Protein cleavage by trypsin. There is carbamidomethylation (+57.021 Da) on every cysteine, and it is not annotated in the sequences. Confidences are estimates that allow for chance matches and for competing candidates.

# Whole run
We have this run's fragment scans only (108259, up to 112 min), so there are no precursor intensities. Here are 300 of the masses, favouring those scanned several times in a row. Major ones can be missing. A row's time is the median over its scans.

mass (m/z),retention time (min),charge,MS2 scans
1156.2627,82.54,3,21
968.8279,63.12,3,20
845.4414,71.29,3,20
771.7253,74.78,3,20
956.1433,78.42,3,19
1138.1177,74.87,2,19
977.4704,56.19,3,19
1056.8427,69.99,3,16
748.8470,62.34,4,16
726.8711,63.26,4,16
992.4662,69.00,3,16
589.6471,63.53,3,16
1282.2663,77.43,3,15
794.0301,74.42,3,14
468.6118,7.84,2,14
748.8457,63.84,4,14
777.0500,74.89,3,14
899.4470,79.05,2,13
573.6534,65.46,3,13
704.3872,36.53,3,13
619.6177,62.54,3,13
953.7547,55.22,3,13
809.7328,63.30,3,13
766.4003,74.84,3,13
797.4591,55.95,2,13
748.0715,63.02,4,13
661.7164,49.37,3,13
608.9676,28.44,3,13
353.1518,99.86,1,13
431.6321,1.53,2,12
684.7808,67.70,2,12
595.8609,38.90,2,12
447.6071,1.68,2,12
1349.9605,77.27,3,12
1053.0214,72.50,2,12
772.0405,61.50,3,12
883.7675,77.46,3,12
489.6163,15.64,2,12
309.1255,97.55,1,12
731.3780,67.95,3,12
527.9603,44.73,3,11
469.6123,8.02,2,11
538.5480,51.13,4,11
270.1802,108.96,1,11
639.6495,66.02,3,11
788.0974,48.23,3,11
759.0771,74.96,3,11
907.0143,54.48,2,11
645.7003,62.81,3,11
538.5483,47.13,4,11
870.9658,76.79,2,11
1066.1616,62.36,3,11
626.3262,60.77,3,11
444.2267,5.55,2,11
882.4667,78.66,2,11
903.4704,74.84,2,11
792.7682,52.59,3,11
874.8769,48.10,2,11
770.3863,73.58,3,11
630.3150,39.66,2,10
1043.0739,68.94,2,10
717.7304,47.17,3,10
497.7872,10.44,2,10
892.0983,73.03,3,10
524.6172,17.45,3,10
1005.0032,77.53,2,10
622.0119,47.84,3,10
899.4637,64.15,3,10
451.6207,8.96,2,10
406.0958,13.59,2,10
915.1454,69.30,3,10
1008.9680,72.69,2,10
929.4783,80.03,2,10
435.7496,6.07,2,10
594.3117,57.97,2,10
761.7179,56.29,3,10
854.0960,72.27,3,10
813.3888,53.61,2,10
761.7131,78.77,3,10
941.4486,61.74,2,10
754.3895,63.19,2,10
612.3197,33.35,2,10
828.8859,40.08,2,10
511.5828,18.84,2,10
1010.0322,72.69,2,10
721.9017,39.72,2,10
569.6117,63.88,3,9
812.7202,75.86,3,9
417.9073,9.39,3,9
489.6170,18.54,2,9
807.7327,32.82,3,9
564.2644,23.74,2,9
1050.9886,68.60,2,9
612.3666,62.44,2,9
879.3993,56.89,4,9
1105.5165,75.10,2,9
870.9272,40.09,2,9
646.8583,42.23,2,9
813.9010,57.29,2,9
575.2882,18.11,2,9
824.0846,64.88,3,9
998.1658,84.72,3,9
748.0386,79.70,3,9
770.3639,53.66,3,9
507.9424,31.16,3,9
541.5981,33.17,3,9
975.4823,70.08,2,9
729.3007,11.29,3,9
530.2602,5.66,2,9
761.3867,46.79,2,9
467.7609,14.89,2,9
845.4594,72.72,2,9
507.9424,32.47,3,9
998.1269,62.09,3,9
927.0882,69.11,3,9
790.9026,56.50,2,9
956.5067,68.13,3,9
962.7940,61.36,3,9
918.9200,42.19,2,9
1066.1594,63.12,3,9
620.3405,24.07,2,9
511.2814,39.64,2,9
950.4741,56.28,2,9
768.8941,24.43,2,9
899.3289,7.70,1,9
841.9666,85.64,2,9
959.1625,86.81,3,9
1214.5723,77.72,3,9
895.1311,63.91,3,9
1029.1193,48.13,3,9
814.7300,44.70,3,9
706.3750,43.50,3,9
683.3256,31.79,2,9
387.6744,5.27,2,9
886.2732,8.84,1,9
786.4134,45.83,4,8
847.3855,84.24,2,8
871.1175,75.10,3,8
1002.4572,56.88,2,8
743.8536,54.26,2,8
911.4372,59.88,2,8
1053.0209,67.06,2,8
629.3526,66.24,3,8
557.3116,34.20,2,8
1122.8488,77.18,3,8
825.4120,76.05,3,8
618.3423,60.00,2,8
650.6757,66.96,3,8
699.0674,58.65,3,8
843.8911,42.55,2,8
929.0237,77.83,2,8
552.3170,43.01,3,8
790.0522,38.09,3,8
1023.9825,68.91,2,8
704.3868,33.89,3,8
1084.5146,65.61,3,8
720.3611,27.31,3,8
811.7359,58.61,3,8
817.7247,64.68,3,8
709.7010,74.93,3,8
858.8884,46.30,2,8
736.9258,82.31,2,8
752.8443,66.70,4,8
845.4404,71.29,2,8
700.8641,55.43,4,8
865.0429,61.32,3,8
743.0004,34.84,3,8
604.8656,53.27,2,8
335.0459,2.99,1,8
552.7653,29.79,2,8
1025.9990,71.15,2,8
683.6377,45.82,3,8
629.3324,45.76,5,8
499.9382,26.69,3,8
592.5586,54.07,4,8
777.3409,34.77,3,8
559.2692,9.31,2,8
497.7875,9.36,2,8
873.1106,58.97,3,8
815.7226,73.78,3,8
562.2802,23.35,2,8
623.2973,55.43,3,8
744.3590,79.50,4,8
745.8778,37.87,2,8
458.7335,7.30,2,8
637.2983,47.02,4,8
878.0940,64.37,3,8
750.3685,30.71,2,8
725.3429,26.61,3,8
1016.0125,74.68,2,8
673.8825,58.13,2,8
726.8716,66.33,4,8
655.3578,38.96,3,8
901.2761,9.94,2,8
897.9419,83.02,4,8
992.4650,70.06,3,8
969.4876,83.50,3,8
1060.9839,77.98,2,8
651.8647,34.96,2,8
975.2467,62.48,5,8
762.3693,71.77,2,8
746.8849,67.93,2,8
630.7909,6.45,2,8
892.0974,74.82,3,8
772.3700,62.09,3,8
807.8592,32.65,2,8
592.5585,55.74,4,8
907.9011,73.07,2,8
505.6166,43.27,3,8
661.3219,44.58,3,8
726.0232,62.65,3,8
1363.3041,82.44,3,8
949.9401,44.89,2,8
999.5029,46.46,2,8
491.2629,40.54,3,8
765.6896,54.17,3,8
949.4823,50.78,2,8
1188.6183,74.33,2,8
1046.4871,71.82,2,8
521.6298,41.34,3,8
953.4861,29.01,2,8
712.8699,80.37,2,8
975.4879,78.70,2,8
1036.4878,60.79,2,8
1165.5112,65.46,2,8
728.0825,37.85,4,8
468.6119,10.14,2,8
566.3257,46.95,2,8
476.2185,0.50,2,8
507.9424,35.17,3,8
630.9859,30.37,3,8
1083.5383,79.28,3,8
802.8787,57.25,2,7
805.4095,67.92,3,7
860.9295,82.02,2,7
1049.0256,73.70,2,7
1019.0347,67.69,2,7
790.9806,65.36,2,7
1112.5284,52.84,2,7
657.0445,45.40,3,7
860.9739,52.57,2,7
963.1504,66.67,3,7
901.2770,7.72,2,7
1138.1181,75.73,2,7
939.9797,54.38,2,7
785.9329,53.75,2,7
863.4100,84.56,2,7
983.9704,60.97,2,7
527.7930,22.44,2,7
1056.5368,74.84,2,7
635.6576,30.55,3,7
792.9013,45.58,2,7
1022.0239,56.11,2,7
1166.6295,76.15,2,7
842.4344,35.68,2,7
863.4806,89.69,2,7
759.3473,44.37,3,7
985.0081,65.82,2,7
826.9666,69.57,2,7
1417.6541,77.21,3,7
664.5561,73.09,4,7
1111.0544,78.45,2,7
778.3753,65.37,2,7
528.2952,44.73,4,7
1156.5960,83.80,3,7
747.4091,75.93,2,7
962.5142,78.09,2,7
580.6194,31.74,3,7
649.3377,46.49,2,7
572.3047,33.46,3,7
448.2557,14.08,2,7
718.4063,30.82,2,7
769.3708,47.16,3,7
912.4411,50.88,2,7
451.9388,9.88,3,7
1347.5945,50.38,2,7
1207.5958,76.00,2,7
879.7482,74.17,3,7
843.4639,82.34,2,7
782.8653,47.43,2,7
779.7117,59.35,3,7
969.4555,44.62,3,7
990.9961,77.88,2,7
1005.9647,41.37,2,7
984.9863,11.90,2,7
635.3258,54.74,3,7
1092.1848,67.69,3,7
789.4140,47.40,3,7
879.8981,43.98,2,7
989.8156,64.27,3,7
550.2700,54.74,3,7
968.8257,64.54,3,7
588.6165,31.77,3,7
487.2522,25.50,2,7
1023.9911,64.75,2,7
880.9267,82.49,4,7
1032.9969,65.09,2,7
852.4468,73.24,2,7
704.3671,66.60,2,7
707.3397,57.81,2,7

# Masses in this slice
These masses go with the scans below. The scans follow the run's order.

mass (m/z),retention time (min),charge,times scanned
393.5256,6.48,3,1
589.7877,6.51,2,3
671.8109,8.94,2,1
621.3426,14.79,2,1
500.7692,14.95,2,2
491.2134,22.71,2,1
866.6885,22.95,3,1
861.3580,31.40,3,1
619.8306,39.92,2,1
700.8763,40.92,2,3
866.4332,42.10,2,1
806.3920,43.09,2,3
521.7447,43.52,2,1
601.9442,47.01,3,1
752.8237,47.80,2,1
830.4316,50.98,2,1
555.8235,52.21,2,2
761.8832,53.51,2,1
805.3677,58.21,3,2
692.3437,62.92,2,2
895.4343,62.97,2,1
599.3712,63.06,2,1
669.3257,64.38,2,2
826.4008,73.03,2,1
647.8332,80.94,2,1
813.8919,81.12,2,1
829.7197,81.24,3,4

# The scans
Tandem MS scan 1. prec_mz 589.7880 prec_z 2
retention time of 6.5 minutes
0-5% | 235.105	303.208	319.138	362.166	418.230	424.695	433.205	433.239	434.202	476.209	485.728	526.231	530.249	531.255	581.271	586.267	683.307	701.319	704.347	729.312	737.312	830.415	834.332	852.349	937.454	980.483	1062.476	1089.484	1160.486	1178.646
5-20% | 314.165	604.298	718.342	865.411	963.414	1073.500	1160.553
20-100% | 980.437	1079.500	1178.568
Proposed peptide: VVDFNGEDRK
Reliability: 99%
Annotation: 303.208 [y2+], 418.230 [y3+], 604.298 [y5+], 718.342 [y6+], 865.411 [y7+], 433.205 [y7++], 980.437 [y8+], 1079.500 [y9+], 314.165 [b3+], 530.249 [y4-NH3+], 701.319 [y6-NH3+], 424.695 [y7-NH3++], 963.414 [y8-NH3+], 1062.476 [y9-NH3+], 531.255 [y9-H2O++], 581.271 [p-NH3++], 1178.568 [p+], 319.138 [internal FNG], 362.166 [internal VDF], 476.209 [internal VDFN]

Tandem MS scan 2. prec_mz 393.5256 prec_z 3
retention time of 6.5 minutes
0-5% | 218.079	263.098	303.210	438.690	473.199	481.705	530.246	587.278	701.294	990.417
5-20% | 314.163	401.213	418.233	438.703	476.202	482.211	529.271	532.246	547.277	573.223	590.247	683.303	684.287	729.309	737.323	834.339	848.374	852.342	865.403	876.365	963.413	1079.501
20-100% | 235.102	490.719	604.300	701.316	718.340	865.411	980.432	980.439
The same neutral mass as scan 1, at another charge and at about the same time. The peaks in common include that scan's b3+, y2+, y3+, y5+, y6+, y7+, y8+ and y9+.
Proposed peptide: VVDFNGEDRK
Reliability: 99%
Annotation: 303.210 [y2+], 418.233 [y3+], 547.277 [y4+], 604.300 [y5+], 718.340 [y6+], 865.411 [y7+], 980.439 [y8+], 490.719 [y8++], 1079.501 [y9+], 314.163 [b3+], 876.365 [b8+], 401.213 [y3-NH3+], 529.271 [y4-H2O+], 530.246 [y4-NH3+], 587.278 [y5-NH3+], 701.316 [y6-NH3+], 848.374 [y7-NH3+], 963.413 [y8-NH3+], 482.211 [y8-NH3++], 263.098 [internal DF]

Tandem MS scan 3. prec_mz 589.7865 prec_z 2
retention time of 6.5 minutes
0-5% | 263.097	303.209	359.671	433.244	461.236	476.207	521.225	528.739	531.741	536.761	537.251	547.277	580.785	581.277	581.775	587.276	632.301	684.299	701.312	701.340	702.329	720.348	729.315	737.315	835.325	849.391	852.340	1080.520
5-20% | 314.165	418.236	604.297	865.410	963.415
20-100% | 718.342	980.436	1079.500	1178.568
Same precursor as scan 1 and at about the same time. The peaks in common include scan 1's b3+, y2+, y3+, y5+, y6+, y7+, y8+ and y9+.
Proposed peptide: VVDFNGEDRK
Reliability: 99%
Annotation: 303.209 [y2+], 418.236 [y3+], 547.277 [y4+], 604.297 [y5+], 718.342 [y6+], 359.671 [y6++], 865.410 [y7+], 980.436 [y8+], 1079.500 [y9+], 314.165 [b3+], 461.236 [b4+], 632.301 [b6+], 587.276 [y5-NH3+], 701.312 [y6-NH3+], 963.415 [y8-NH3+], 531.741 [y9-NH3++], 580.785 [p-H2O++], 581.277 [p-NH3++], 1178.568 [p+], 476.207 [internal VDFN]

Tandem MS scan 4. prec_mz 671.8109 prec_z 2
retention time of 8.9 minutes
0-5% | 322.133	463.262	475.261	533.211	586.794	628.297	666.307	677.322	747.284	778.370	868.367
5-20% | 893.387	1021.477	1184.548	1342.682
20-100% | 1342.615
Proposed peptide: SAYKDTSDAWAK
Reliability: 99%
Annotation: 475.261 [y4+], 677.322 [y6+], 778.370 [y7+], 893.387 [y8+], 1021.477 [y9+], 1184.548 [y10+], 628.297 [y11++], 322.133 [b3+], 666.307 [b6+], 868.367 [b8+], 1342.615 [p+]

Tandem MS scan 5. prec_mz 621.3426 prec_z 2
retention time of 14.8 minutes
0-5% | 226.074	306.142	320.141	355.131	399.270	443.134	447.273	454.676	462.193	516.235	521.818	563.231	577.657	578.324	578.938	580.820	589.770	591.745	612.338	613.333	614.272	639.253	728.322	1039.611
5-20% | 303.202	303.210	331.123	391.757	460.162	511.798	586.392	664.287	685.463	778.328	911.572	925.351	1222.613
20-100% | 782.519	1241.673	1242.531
Proposed peptide: SDQEPVAVLKR
Reliability: 99%
Annotation: 303.210 [y2+], 586.392 [y5+], 685.463 [y6+], 782.519 [y7+], 391.757 [y7++], 911.572 [y8+], 1039.611 [y9+], 331.123 [b3+], 460.162 [b4+], 399.270 [y3-NH3+], 447.273 [y8-H2O++], 511.798 [y9-NH3++], 443.134 [b4-NH3+], 639.253 [b6-NH3+], 612.338 [p-H2O++], 1241.673 [p+]

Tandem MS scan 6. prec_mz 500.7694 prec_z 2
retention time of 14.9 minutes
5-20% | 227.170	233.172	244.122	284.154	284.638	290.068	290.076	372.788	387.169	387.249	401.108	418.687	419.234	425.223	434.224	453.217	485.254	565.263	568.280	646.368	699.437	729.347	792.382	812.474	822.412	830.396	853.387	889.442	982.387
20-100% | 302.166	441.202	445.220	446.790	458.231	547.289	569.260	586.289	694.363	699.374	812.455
Proposed peptide: TSLLQPGER
Reliability: 99%
Annotation: 458.231 [y4+], 586.289 [y5+], 699.374 [y6+], 812.455 [y7+], 302.166 [b3+], 441.202 [y4-NH3+], 568.280 [y5-H2O+], 569.260 [y5-NH3+], 284.638 [y5-H2O++], 284.154 [b3-H2O+]

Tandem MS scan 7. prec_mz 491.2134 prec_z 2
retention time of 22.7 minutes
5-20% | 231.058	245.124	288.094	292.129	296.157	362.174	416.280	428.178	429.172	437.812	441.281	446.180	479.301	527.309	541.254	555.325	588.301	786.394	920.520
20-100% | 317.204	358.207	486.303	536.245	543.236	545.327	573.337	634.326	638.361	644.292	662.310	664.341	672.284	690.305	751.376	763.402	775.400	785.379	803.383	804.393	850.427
Proposed peptide: DDSKPFIC
Reliability: 99%
Annotation: 292.129 [y2+], 536.245 [y4+], 664.341 [y5+], 751.376 [y6+], 231.058 [b2+], 446.180 [b4+], 543.236 [b5+], 690.305 [b6+], 803.383 [b7+], 428.178 [b4-H2O+], 672.284 [b6-H2O+], 785.379 [b7-H2O+], 662.310 [a6+], 245.124 [internal PF], 358.207 [internal PFI], 486.303 [internal KPFI]

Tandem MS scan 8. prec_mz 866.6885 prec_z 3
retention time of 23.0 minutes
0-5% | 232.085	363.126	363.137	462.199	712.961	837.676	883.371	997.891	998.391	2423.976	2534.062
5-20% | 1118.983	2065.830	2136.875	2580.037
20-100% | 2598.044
Proposed peptide: SSGMVAADNDERMM(ox)HCQNMLER
Reliability: 30%
Not ruled out: SSGMVAADNDERMMHCQNM(ox)LER, 30%; SSGMVAADNDERM(ox)MHCQNMLER, 30%
Localization is not certain.
Annotation for the leading candidate: 883.371 [y13++], 997.891 [y15++], 2065.830 [y16+], 2136.875 [y17+], 363.137 [b4+], 462.199 [b5+], 2423.976 [b21+], 998.391 [y15++ iso1]

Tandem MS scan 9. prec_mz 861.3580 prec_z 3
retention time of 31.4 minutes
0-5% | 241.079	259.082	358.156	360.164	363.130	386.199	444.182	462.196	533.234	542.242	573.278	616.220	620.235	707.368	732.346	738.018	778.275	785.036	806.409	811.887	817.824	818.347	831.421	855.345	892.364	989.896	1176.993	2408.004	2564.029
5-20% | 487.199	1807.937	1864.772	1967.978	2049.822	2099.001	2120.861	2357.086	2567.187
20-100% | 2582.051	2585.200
Proposed peptide: SSGMVAADNDERMMHCQNMLER
Reliability: 60%
Annotation: 989.896 [y15++], 2049.822 [y16+], 2120.861 [y17+], 2408.004 [y20+], 363.130 [b4+], 462.196 [b5+], 533.234 [b6+], 444.182 [b5-H2O+], 855.345 [p-H2O+++], 2582.051 [p+]

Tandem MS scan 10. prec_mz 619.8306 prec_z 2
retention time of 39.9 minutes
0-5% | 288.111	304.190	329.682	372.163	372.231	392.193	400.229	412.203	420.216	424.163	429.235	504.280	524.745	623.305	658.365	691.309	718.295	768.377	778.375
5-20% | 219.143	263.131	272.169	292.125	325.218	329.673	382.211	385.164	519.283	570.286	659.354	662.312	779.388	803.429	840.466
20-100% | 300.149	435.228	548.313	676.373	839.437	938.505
Proposed peptide: NSVVYQIYPR
Reliability: 98%
Annotation: 272.169 [y2+], 435.228 [y3+], 548.313 [y4+], 676.373 [y5+], 839.437 [y6+], 420.216 [y6++], 938.505 [y7+], 519.283 [y8++], 659.354 [y5-NH3+], 382.211 [b4-H2O+], 292.125 [internal YQ], 504.280 [internal VYQI]

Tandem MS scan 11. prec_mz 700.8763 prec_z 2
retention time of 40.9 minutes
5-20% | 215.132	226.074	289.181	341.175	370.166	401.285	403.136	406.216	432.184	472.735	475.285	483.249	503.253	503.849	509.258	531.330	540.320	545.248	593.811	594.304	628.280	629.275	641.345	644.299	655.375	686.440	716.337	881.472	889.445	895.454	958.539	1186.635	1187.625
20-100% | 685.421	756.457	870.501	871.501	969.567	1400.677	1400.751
Proposed peptide: TLGCVNAPSLIQK
Reliability: 90%
Annotation: 685.421 [y6+], 756.457 [y7+], 870.501 [y8+], 969.567 [y9+], 593.811 [y11++], 432.184 [b4+], 716.337 [b7+], 641.345 [y12-H2O++], 628.280 [b6-NH3+], 1400.751 [p+]

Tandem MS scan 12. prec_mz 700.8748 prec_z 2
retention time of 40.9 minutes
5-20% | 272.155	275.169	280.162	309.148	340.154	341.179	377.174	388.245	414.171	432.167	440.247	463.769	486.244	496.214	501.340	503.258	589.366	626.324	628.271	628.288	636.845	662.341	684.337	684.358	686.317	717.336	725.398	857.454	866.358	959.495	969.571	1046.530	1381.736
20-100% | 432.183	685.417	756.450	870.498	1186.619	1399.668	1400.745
Same precursor as scan 11 and at about the same time. The peaks in common include that scan's b4+, y6+, y7+, y8+ and y9+.
Proposed peptide: TLGCVNAPSLIQK
Reliability: 99%
Annotation: 275.169 [y2+], 501.340 [y4+], 685.417 [y6+], 756.450 [y7+], 870.498 [y8+], 969.571 [y9+], 1186.619 [y11+], 272.155 [b3+], 432.183 [b4+], 414.171 [b4-H2O+], 628.271 [b6-NH3+], 1400.745 [p+]

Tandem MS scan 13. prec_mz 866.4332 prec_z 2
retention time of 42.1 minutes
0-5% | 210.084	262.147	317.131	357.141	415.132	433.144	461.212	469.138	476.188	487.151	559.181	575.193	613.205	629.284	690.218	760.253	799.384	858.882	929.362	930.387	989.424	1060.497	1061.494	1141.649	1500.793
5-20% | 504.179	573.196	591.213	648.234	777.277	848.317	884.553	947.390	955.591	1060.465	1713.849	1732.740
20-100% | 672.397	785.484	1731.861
Proposed peptide: ACNSASGEAVIPITVSR
Reliability: 99%
Annotation: 262.147 [y2+], 672.397 [y6+], 785.484 [y7+], 884.553 [y8+], 955.591 [y9+], 1141.649 [y11+], 1500.793 [y15+], 433.144 [b4+], 504.179 [b5+], 591.213 [b6+], 648.234 [b7+], 777.277 [b8+], 848.317 [b9+], 947.390 [b10+], 1060.465 [b11+], 415.132 [b4-H2O+], 487.151 [b5-NH3+], 573.196 [b6-H2O+], 760.253 [b8-NH3+], 929.362 [b10-H2O+], 476.188 [a5+], 1731.861 [p+]

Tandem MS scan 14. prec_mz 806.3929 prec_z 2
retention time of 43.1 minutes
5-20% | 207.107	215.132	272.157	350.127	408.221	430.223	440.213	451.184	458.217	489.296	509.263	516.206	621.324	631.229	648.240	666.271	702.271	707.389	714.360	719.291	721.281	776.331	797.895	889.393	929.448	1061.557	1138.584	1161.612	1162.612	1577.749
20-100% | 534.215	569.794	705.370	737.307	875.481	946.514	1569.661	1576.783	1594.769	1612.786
Proposed peptide: SFDTTNAGLTDTLAGK
Reliability: 90%
Annotation: 489.296 [y5+], 705.370 [y7+], 875.481 [y9+], 946.514 [y10+], 1161.612 [y12+], 451.184 [b4+], 666.271 [b6+], 737.307 [b7+], 534.215 [b5-H2O+], 719.291 [b7-H2O+], 776.331 [b8-H2O+], 889.393 [b9-H2O+], 797.895 [p-NH3++], 272.157 [internal GLT], 1162.612 [y12+ iso1]

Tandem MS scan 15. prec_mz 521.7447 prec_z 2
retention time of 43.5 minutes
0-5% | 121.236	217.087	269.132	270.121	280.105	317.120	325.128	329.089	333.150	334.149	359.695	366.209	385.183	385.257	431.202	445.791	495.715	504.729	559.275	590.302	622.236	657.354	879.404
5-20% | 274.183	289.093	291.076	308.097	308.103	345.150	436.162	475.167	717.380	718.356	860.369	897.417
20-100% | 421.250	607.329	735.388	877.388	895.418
Proposed peptide: FCQWFVR
Reliability: 99%
Annotation: 274.183 [y2+], 421.250 [y3+], 607.329 [y4+], 735.388 [y5+], 895.418 [y6+], 308.103 [b2+], 436.162 [b3+], 622.236 [b4+], 590.302 [y4-NH3+], 718.356 [y5-NH3+], 280.105 [a2+], 289.093 [internal CQ], 334.149 [internal WF], 475.167 [internal CQW]

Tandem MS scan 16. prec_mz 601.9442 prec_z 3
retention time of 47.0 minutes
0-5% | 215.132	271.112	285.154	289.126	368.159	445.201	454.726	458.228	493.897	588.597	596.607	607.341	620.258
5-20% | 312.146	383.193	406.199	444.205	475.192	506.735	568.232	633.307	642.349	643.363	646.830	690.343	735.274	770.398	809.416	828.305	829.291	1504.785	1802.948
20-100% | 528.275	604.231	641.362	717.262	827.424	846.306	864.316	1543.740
Proposed peptide: EMCKADELGEIYFAK
Reliability: 99%
Annotation: 528.275 [y4+], 641.362 [y5+], 770.398 [y6+], 827.424 [y7+], 1543.740 [y13+], 620.258 [b5+], 735.274 [b6+], 864.316 [b7+], 809.416 [y7-H2O+], 717.262 [b6-H2O+], 846.306 [b7-H2O+], 444.205 [internal KADE], 475.192 [internal CKAD]

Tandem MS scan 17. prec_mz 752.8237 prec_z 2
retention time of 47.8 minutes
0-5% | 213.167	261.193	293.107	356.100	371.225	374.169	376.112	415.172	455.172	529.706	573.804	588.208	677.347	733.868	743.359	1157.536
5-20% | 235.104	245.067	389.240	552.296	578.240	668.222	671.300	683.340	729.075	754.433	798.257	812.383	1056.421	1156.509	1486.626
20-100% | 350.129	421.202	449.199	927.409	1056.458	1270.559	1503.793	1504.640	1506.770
Proposed peptide: YADVEDEMYELK
Reliability: 99%
Annotation: 389.240 [y3+], 552.296 [y4+], 683.340 [y5+], 812.383 [y6+], 927.409 [y7+], 1056.458 [y8+], 1270.559 [y10+], 671.300 [y11++], 235.104 [b2+], 350.129 [b3+], 449.199 [b4+], 578.240 [b5+], 371.225 [y3-H2O+], 1504.640 [p+], 376.112 [internal DEM]

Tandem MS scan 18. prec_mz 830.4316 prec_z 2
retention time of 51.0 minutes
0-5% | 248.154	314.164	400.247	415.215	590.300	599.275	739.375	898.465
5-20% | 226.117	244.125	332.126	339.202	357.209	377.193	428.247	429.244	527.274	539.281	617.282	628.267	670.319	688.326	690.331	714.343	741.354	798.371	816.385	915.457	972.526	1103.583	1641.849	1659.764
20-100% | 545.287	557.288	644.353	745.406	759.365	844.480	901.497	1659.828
Proposed peptide: AATIAEMAGVTVPAETK
Reliability: 99%
Annotation: 248.154 [y2+], 377.193 [y3+], 545.287 [y5+], 644.353 [y6+], 745.406 [y7+], 844.480 [y8+], 901.497 [y9+], 972.526 [y10+], 1103.583 [y11+], 244.125 [b3+], 357.209 [b4+], 428.247 [b5+], 557.288 [b6+], 688.326 [b7+], 759.365 [b8+], 816.385 [b9+], 915.457 [b10+], 527.274 [y5-H2O+], 226.117 [b3-H2O+], 339.202 [b4-H2O+], 539.281 [b6-H2O+], 670.319 [b7-H2O+], 741.354 [b8-H2O+], 798.371 [b9-H2O+], 332.126 [internal AEM], 415.215 [internal TIAE]

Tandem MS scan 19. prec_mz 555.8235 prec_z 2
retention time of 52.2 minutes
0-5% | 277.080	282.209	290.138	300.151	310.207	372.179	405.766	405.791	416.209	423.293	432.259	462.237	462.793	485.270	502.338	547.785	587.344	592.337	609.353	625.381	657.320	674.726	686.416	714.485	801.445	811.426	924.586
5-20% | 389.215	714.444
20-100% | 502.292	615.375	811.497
Proposed peptide: ADIPVIIVDR
Reliability: 99%
Annotation: 290.138 [y2+], 389.215 [y3+], 502.292 [y4+], 615.375 [y5+], 714.444 [y6+], 811.497 [y7+], 924.586 [y8+], 462.793 [y8++], 300.151 [b3+], 609.353 [b6+], 372.179 [y3-NH3+], 485.270 [y4-NH3+], 310.207 [internal IPV], 423.293 [internal IPVI]

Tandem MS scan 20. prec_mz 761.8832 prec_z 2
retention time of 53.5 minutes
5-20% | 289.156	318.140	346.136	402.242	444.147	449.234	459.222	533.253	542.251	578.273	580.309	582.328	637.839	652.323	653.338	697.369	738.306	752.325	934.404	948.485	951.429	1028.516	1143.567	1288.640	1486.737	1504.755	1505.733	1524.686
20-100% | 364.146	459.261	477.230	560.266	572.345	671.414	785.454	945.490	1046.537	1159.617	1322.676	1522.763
Proposed peptide: EAYLTCNVLGLNR
Reliability: 99%
Annotation: 289.156 [y2+], 402.242 [y3+], 459.261 [y4+], 572.345 [y5+], 671.414 [y6+], 785.454 [y7+], 945.490 [y8+], 1046.537 [y9+], 1159.617 [y10+], 580.309 [y10++], 1322.676 [y11+], 697.369 [y12++], 364.146 [b3+], 477.230 [b4+], 578.273 [b5+], 738.306 [b6+], 951.429 [b8+], 1028.516 [y9-H2O+], 653.338 [y11-NH3++], 346.136 [b3-H2O+], 459.222 [b4-H2O+], 560.266 [b5-H2O+], 934.404 [b8-NH3+], 449.234 [a4+], 1522.763 [p+]

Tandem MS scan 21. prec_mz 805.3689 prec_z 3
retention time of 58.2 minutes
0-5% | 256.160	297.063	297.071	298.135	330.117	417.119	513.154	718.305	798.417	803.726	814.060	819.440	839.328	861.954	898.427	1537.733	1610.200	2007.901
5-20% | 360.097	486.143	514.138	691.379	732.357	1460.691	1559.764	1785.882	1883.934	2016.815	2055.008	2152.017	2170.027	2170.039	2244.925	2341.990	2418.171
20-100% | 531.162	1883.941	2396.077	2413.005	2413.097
Proposed peptide: DEDGNPNLVTDEHAEVIDYIR
Reliability: 90%
Annotation: 1460.691 [y12+], 1559.764 [y13+], 1883.941 [y16+], 2055.008 [y18+], 2170.039 [y19+], 360.097 [b3+], 417.119 [b4+], 531.162 [b5+], 2152.017 [y19-H2O+], 513.154 [b5-H2O+], 514.138 [b5-NH3+]

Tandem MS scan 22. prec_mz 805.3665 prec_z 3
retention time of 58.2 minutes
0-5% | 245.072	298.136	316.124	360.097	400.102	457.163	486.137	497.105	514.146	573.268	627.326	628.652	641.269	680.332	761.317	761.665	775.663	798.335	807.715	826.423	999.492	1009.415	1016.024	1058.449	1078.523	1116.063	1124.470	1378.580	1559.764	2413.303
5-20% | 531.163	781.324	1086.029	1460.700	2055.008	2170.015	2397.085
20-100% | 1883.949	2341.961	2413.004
The same precursor as scan 21 and at about the same time. Shared peaks include that scan's b3+, b5+, y12+, y13+, y16+, y18+ and y19+.
Proposed peptide: DEDGNPNLVTDEHAEVIDYIR
Reliability: 90%
Annotation: 680.332 [y11++], 1460.700 [y12+], 1559.764 [y13+], 1883.949 [y16+], 999.492 [y17++], 2055.008 [y18+], 2170.015 [y19+], 360.097 [b3+], 531.163 [b5+], 514.146 [b5-NH3+]

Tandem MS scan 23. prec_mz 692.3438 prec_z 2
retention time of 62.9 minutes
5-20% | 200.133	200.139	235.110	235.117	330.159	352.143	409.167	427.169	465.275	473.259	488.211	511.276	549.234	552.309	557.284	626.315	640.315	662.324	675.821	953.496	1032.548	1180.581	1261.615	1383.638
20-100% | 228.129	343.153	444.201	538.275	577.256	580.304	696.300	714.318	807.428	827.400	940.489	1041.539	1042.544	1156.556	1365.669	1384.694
Proposed peptide: NLDTLLHPQFDA
Reliability: 99%
Annotation: 352.143 [y3+], 577.256 [y5+], 714.318 [y6+], 827.400 [y7+], 940.489 [y8+], 1041.539 [y9+], 1156.556 [y10+], 228.129 [b2+], 343.153 [b3+], 444.201 [b4+], 557.284 [b5+], 807.428 [b7+], 1032.548 [b9+], 696.300 [y6-H2O+], 626.315 [y11-H2O++], 200.139 [a2+], 235.117 [internal HP], 488.211 [internal PQFD]

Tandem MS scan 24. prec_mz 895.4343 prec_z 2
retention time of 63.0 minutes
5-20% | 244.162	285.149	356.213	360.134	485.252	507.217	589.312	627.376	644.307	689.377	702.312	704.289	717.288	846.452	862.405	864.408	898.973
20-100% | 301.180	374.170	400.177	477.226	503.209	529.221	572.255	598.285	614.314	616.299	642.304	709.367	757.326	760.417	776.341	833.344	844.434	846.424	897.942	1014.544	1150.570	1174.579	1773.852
Proposed peptide: EMLEICGITEEQLPK
Reliability: 99%
Annotation: 244.162 [y2+], 844.434 [y7+], 1014.544 [y9+], 1174.579 [y10+], 374.170 [b3+], 503.209 [b4+], 616.299 [b5+], 776.341 [b6+], 833.344 [b7+], 598.285 [b5-H2O+], 356.213 [internal LEI], 360.134 [internal TEE]

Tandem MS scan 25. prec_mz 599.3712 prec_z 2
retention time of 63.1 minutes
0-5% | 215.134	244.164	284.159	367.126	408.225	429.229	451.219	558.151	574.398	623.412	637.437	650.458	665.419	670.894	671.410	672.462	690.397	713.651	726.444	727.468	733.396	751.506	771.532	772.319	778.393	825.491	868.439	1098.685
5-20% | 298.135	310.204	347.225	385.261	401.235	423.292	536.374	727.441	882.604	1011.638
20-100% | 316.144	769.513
Proposed peptide: VSEIPVLILSK
Reliability: 99%
Annotation: 347.225 [y3+], 672.462 [y6+], 769.513 [y7+], 385.261 [y7++], 882.604 [y8+], 1011.638 [y9+], 1098.685 [y10+], 316.144 [b3+], 429.229 [b4+], 751.506 [y7-H2O+], 298.135 [b3-H2O+], 401.235 [a4+], 423.292 [internal IPVL], 536.374 [internal PVLIL], 623.412 [internal PVLILS]

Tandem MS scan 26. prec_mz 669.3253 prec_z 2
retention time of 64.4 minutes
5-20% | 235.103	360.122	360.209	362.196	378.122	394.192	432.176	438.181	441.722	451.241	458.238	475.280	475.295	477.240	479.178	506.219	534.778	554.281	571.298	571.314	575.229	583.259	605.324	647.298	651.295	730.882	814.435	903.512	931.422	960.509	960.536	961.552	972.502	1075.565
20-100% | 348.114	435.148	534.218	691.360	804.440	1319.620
Proposed peptide: DFDGVLSELSQK
Reliability: 99%
Annotation: 475.295 [y4+], 691.360 [y6+], 804.440 [y7+], 903.512 [y8+], 960.536 [y9+], 1075.565 [y10+], 435.148 [b4+], 534.218 [b5+], 647.298 [b6+], 360.122 [b3-H2O+]

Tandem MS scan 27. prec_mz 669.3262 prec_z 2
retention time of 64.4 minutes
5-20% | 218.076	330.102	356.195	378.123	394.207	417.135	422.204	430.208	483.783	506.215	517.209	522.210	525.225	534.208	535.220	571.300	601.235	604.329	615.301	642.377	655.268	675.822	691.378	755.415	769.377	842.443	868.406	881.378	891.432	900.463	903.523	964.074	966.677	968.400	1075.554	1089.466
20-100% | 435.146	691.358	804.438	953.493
The same precursor as scan 26 and at about the same time. The peaks in common include that scan's b4+, b5+, y6+, y7+, y8+ and y10+.
Proposed peptide: DFDGVLSELSQK
Reliability: 99%
Annotation: 604.329 [y5+], 691.358 [y6+], 804.438 [y7+], 903.523 [y8+], 1075.554 [y10+], 378.123 [b3+], 435.146 [b4+], 534.208 [b5+], 394.207 [y7-NH3++], 417.135 [b4-H2O+]

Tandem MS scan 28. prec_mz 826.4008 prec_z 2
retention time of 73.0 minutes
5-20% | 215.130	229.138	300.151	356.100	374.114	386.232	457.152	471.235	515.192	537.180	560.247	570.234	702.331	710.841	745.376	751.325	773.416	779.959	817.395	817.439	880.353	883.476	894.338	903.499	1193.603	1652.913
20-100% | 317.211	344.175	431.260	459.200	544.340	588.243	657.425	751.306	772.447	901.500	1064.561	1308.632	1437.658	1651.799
Proposed peptide: TIEDEYEDILNLGK
Reliability: 99%
Annotation: 317.211 [y3+], 431.260 [y4+], 544.340 [y5+], 657.425 [y6+], 772.447 [y7+], 901.500 [y8+], 1064.561 [y9+], 1193.603 [y10+], 1308.632 [y11+], 1437.658 [y12+], 344.175 [b3+], 459.200 [b4+], 588.243 [b5+], 751.306 [b6+], 880.353 [b7+], 883.476 [y8-H2O+], 710.841 [y12-NH3++], 570.234 [b5-H2O+], 817.395 [p-H2O++], 1651.799 [p+], 374.114 [internal EDE], 537.180 [internal EDEY]

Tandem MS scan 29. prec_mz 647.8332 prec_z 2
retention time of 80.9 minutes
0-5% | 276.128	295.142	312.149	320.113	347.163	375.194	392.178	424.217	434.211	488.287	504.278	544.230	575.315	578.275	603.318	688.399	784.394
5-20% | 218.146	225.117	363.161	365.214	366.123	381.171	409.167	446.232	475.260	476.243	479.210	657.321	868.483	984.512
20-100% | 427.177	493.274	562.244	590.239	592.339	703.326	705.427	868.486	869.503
Proposed peptide: (pyro)-QISDYLVQFAK
Reliability: 99%
Annotation: 218.146 [y2+], 365.214 [y3+], 493.274 [y4+], 592.339 [y5+], 705.427 [y6+], 868.486 [y7+], 225.117 [b2+], 312.149 [b3+], 427.177 [b4+], 590.239 [b5+], 703.326 [b6+], 475.260 [y4-H2O+], 476.243 [y4-NH3+], 575.315 [y5-NH3+], 688.399 [y6-NH3+], 409.167 [b4-H2O+], 784.394 [b7-H2O+], 562.244 [a5+], 366.123 [internal SDY], 392.178 [internal DYL], 446.232 [internal VQFA], 479.210 [internal ISDY], 504.278 [internal YLVQ]

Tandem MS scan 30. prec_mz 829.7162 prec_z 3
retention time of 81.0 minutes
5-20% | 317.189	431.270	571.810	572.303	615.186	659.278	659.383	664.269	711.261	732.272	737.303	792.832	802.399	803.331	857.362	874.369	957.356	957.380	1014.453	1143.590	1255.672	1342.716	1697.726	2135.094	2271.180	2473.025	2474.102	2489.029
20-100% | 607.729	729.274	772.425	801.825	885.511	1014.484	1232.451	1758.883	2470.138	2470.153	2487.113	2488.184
Proposed peptide: HCGCTIPMGMSIQELNDIIAAR
Reliability: 90%
Annotation: 317.189 [y3+], 772.425 [y7+], 885.511 [y8+], 571.810 [y10++], 1255.672 [y11+], 1342.716 [y12+], 1758.883 [y16+], 729.274 [b6+], 957.380 [b8+], 1232.451 [b11+], 737.303 [b13++], 801.825 [b14++], 711.261 [b6-H2O+], 607.729 [b11-H2O++], 664.269 [b12-H2O++], 792.832 [b14-H2O++], 1697.726 [b15-H2O+]

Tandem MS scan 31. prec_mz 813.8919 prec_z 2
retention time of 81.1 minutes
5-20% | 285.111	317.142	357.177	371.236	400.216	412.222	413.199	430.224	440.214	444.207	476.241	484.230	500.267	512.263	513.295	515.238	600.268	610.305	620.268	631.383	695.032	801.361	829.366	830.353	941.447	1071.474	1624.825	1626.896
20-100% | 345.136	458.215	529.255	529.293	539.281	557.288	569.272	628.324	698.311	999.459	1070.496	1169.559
Proposed peptide: GTDALVAGIMEYMQK
Reliability: 99%
Annotation: 569.272 [y4+], 698.311 [y5+], 999.459 [y8+], 1070.496 [y9+], 1169.559 [y10+], 345.136 [b4+], 458.215 [b5+], 557.288 [b6+], 628.324 [b7+], 440.214 [b5-H2O+], 539.281 [b6-H2O+], 317.142 [a4+], 430.224 [a5+], 529.293 [a6+]

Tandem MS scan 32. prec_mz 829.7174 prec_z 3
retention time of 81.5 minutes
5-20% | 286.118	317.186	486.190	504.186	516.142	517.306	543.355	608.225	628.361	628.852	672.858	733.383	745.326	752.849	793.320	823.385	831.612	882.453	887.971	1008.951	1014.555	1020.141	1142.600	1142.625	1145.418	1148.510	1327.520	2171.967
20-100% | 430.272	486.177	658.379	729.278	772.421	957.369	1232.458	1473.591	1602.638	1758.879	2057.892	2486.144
Same precursor as scan 30 and at about the same time. The peaks in common include that scan's b6+, b8+, b11+, y3+, y7+ and y16+.
Proposed peptide: HCGCTIPMGMSIQELNDIIAAR
Reliability: 99%
Annotation: 317.186 [y3+], 430.272 [y4+], 543.355 [y5+], 658.379 [y6+], 772.421 [y7+], 1014.555 [y9+], 1142.625 [y10+], 628.361 [y11++], 1758.879 [y16+], 729.278 [b6+], 957.369 [b8+], 1145.418 [b10+], 1232.458 [b11+], 1473.591 [b13+], 1602.638 [b14+], 2057.892 [b18+], 1327.520 [b12-H2O+], 793.320 [b14-NH3++], 1148.510 [b21-NH3++], 286.118 [internal PMG]

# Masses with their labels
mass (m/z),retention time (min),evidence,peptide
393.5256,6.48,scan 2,VVDFNGEDRK
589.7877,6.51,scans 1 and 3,VVDFNGEDRK
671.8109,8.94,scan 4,SAYKDTSDAWAK
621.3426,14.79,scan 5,SDQEPVAVLKR
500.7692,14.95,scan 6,TSLLQPGER
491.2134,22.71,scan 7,DDSKPFIC
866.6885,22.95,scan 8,SSGMVAADNDERMM(ox)HCQNMLER (site uncertain)
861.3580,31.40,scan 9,SSGMVAADNDERMMHCQNMLER (uncertain)
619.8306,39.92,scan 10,NSVVYQIYPR
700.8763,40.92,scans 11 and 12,TLGCVNAPSLIQK
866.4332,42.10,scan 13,ACNSASGEAVIPITVSR
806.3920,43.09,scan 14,SFDTTNAGLTDTLAGK
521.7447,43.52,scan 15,FCQWFVR
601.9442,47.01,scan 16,EMCKADELGEIYFAK
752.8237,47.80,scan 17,YADVEDEMYELK
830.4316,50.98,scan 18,AATIAEMAGVTVPAETK
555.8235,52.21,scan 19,ADIPVIIVDR
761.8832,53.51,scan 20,EAYLTCNVLGLNR
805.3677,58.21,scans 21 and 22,DEDGNPNLVTDEHAEVIDYIR
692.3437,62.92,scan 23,NLDTLLHPQFDA
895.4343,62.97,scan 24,EMLEICGITEEQLPK
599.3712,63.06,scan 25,VSEIPVLILSK
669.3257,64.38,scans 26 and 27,DFDGVLSELSQK
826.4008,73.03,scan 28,TIEDEYEDILNLGK
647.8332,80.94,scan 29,(pyro)-QISDYLVQFAK
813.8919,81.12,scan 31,GTDALVAGIMEYMQK
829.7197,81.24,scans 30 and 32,HCGCTIPMGMSIQELNDIIAAR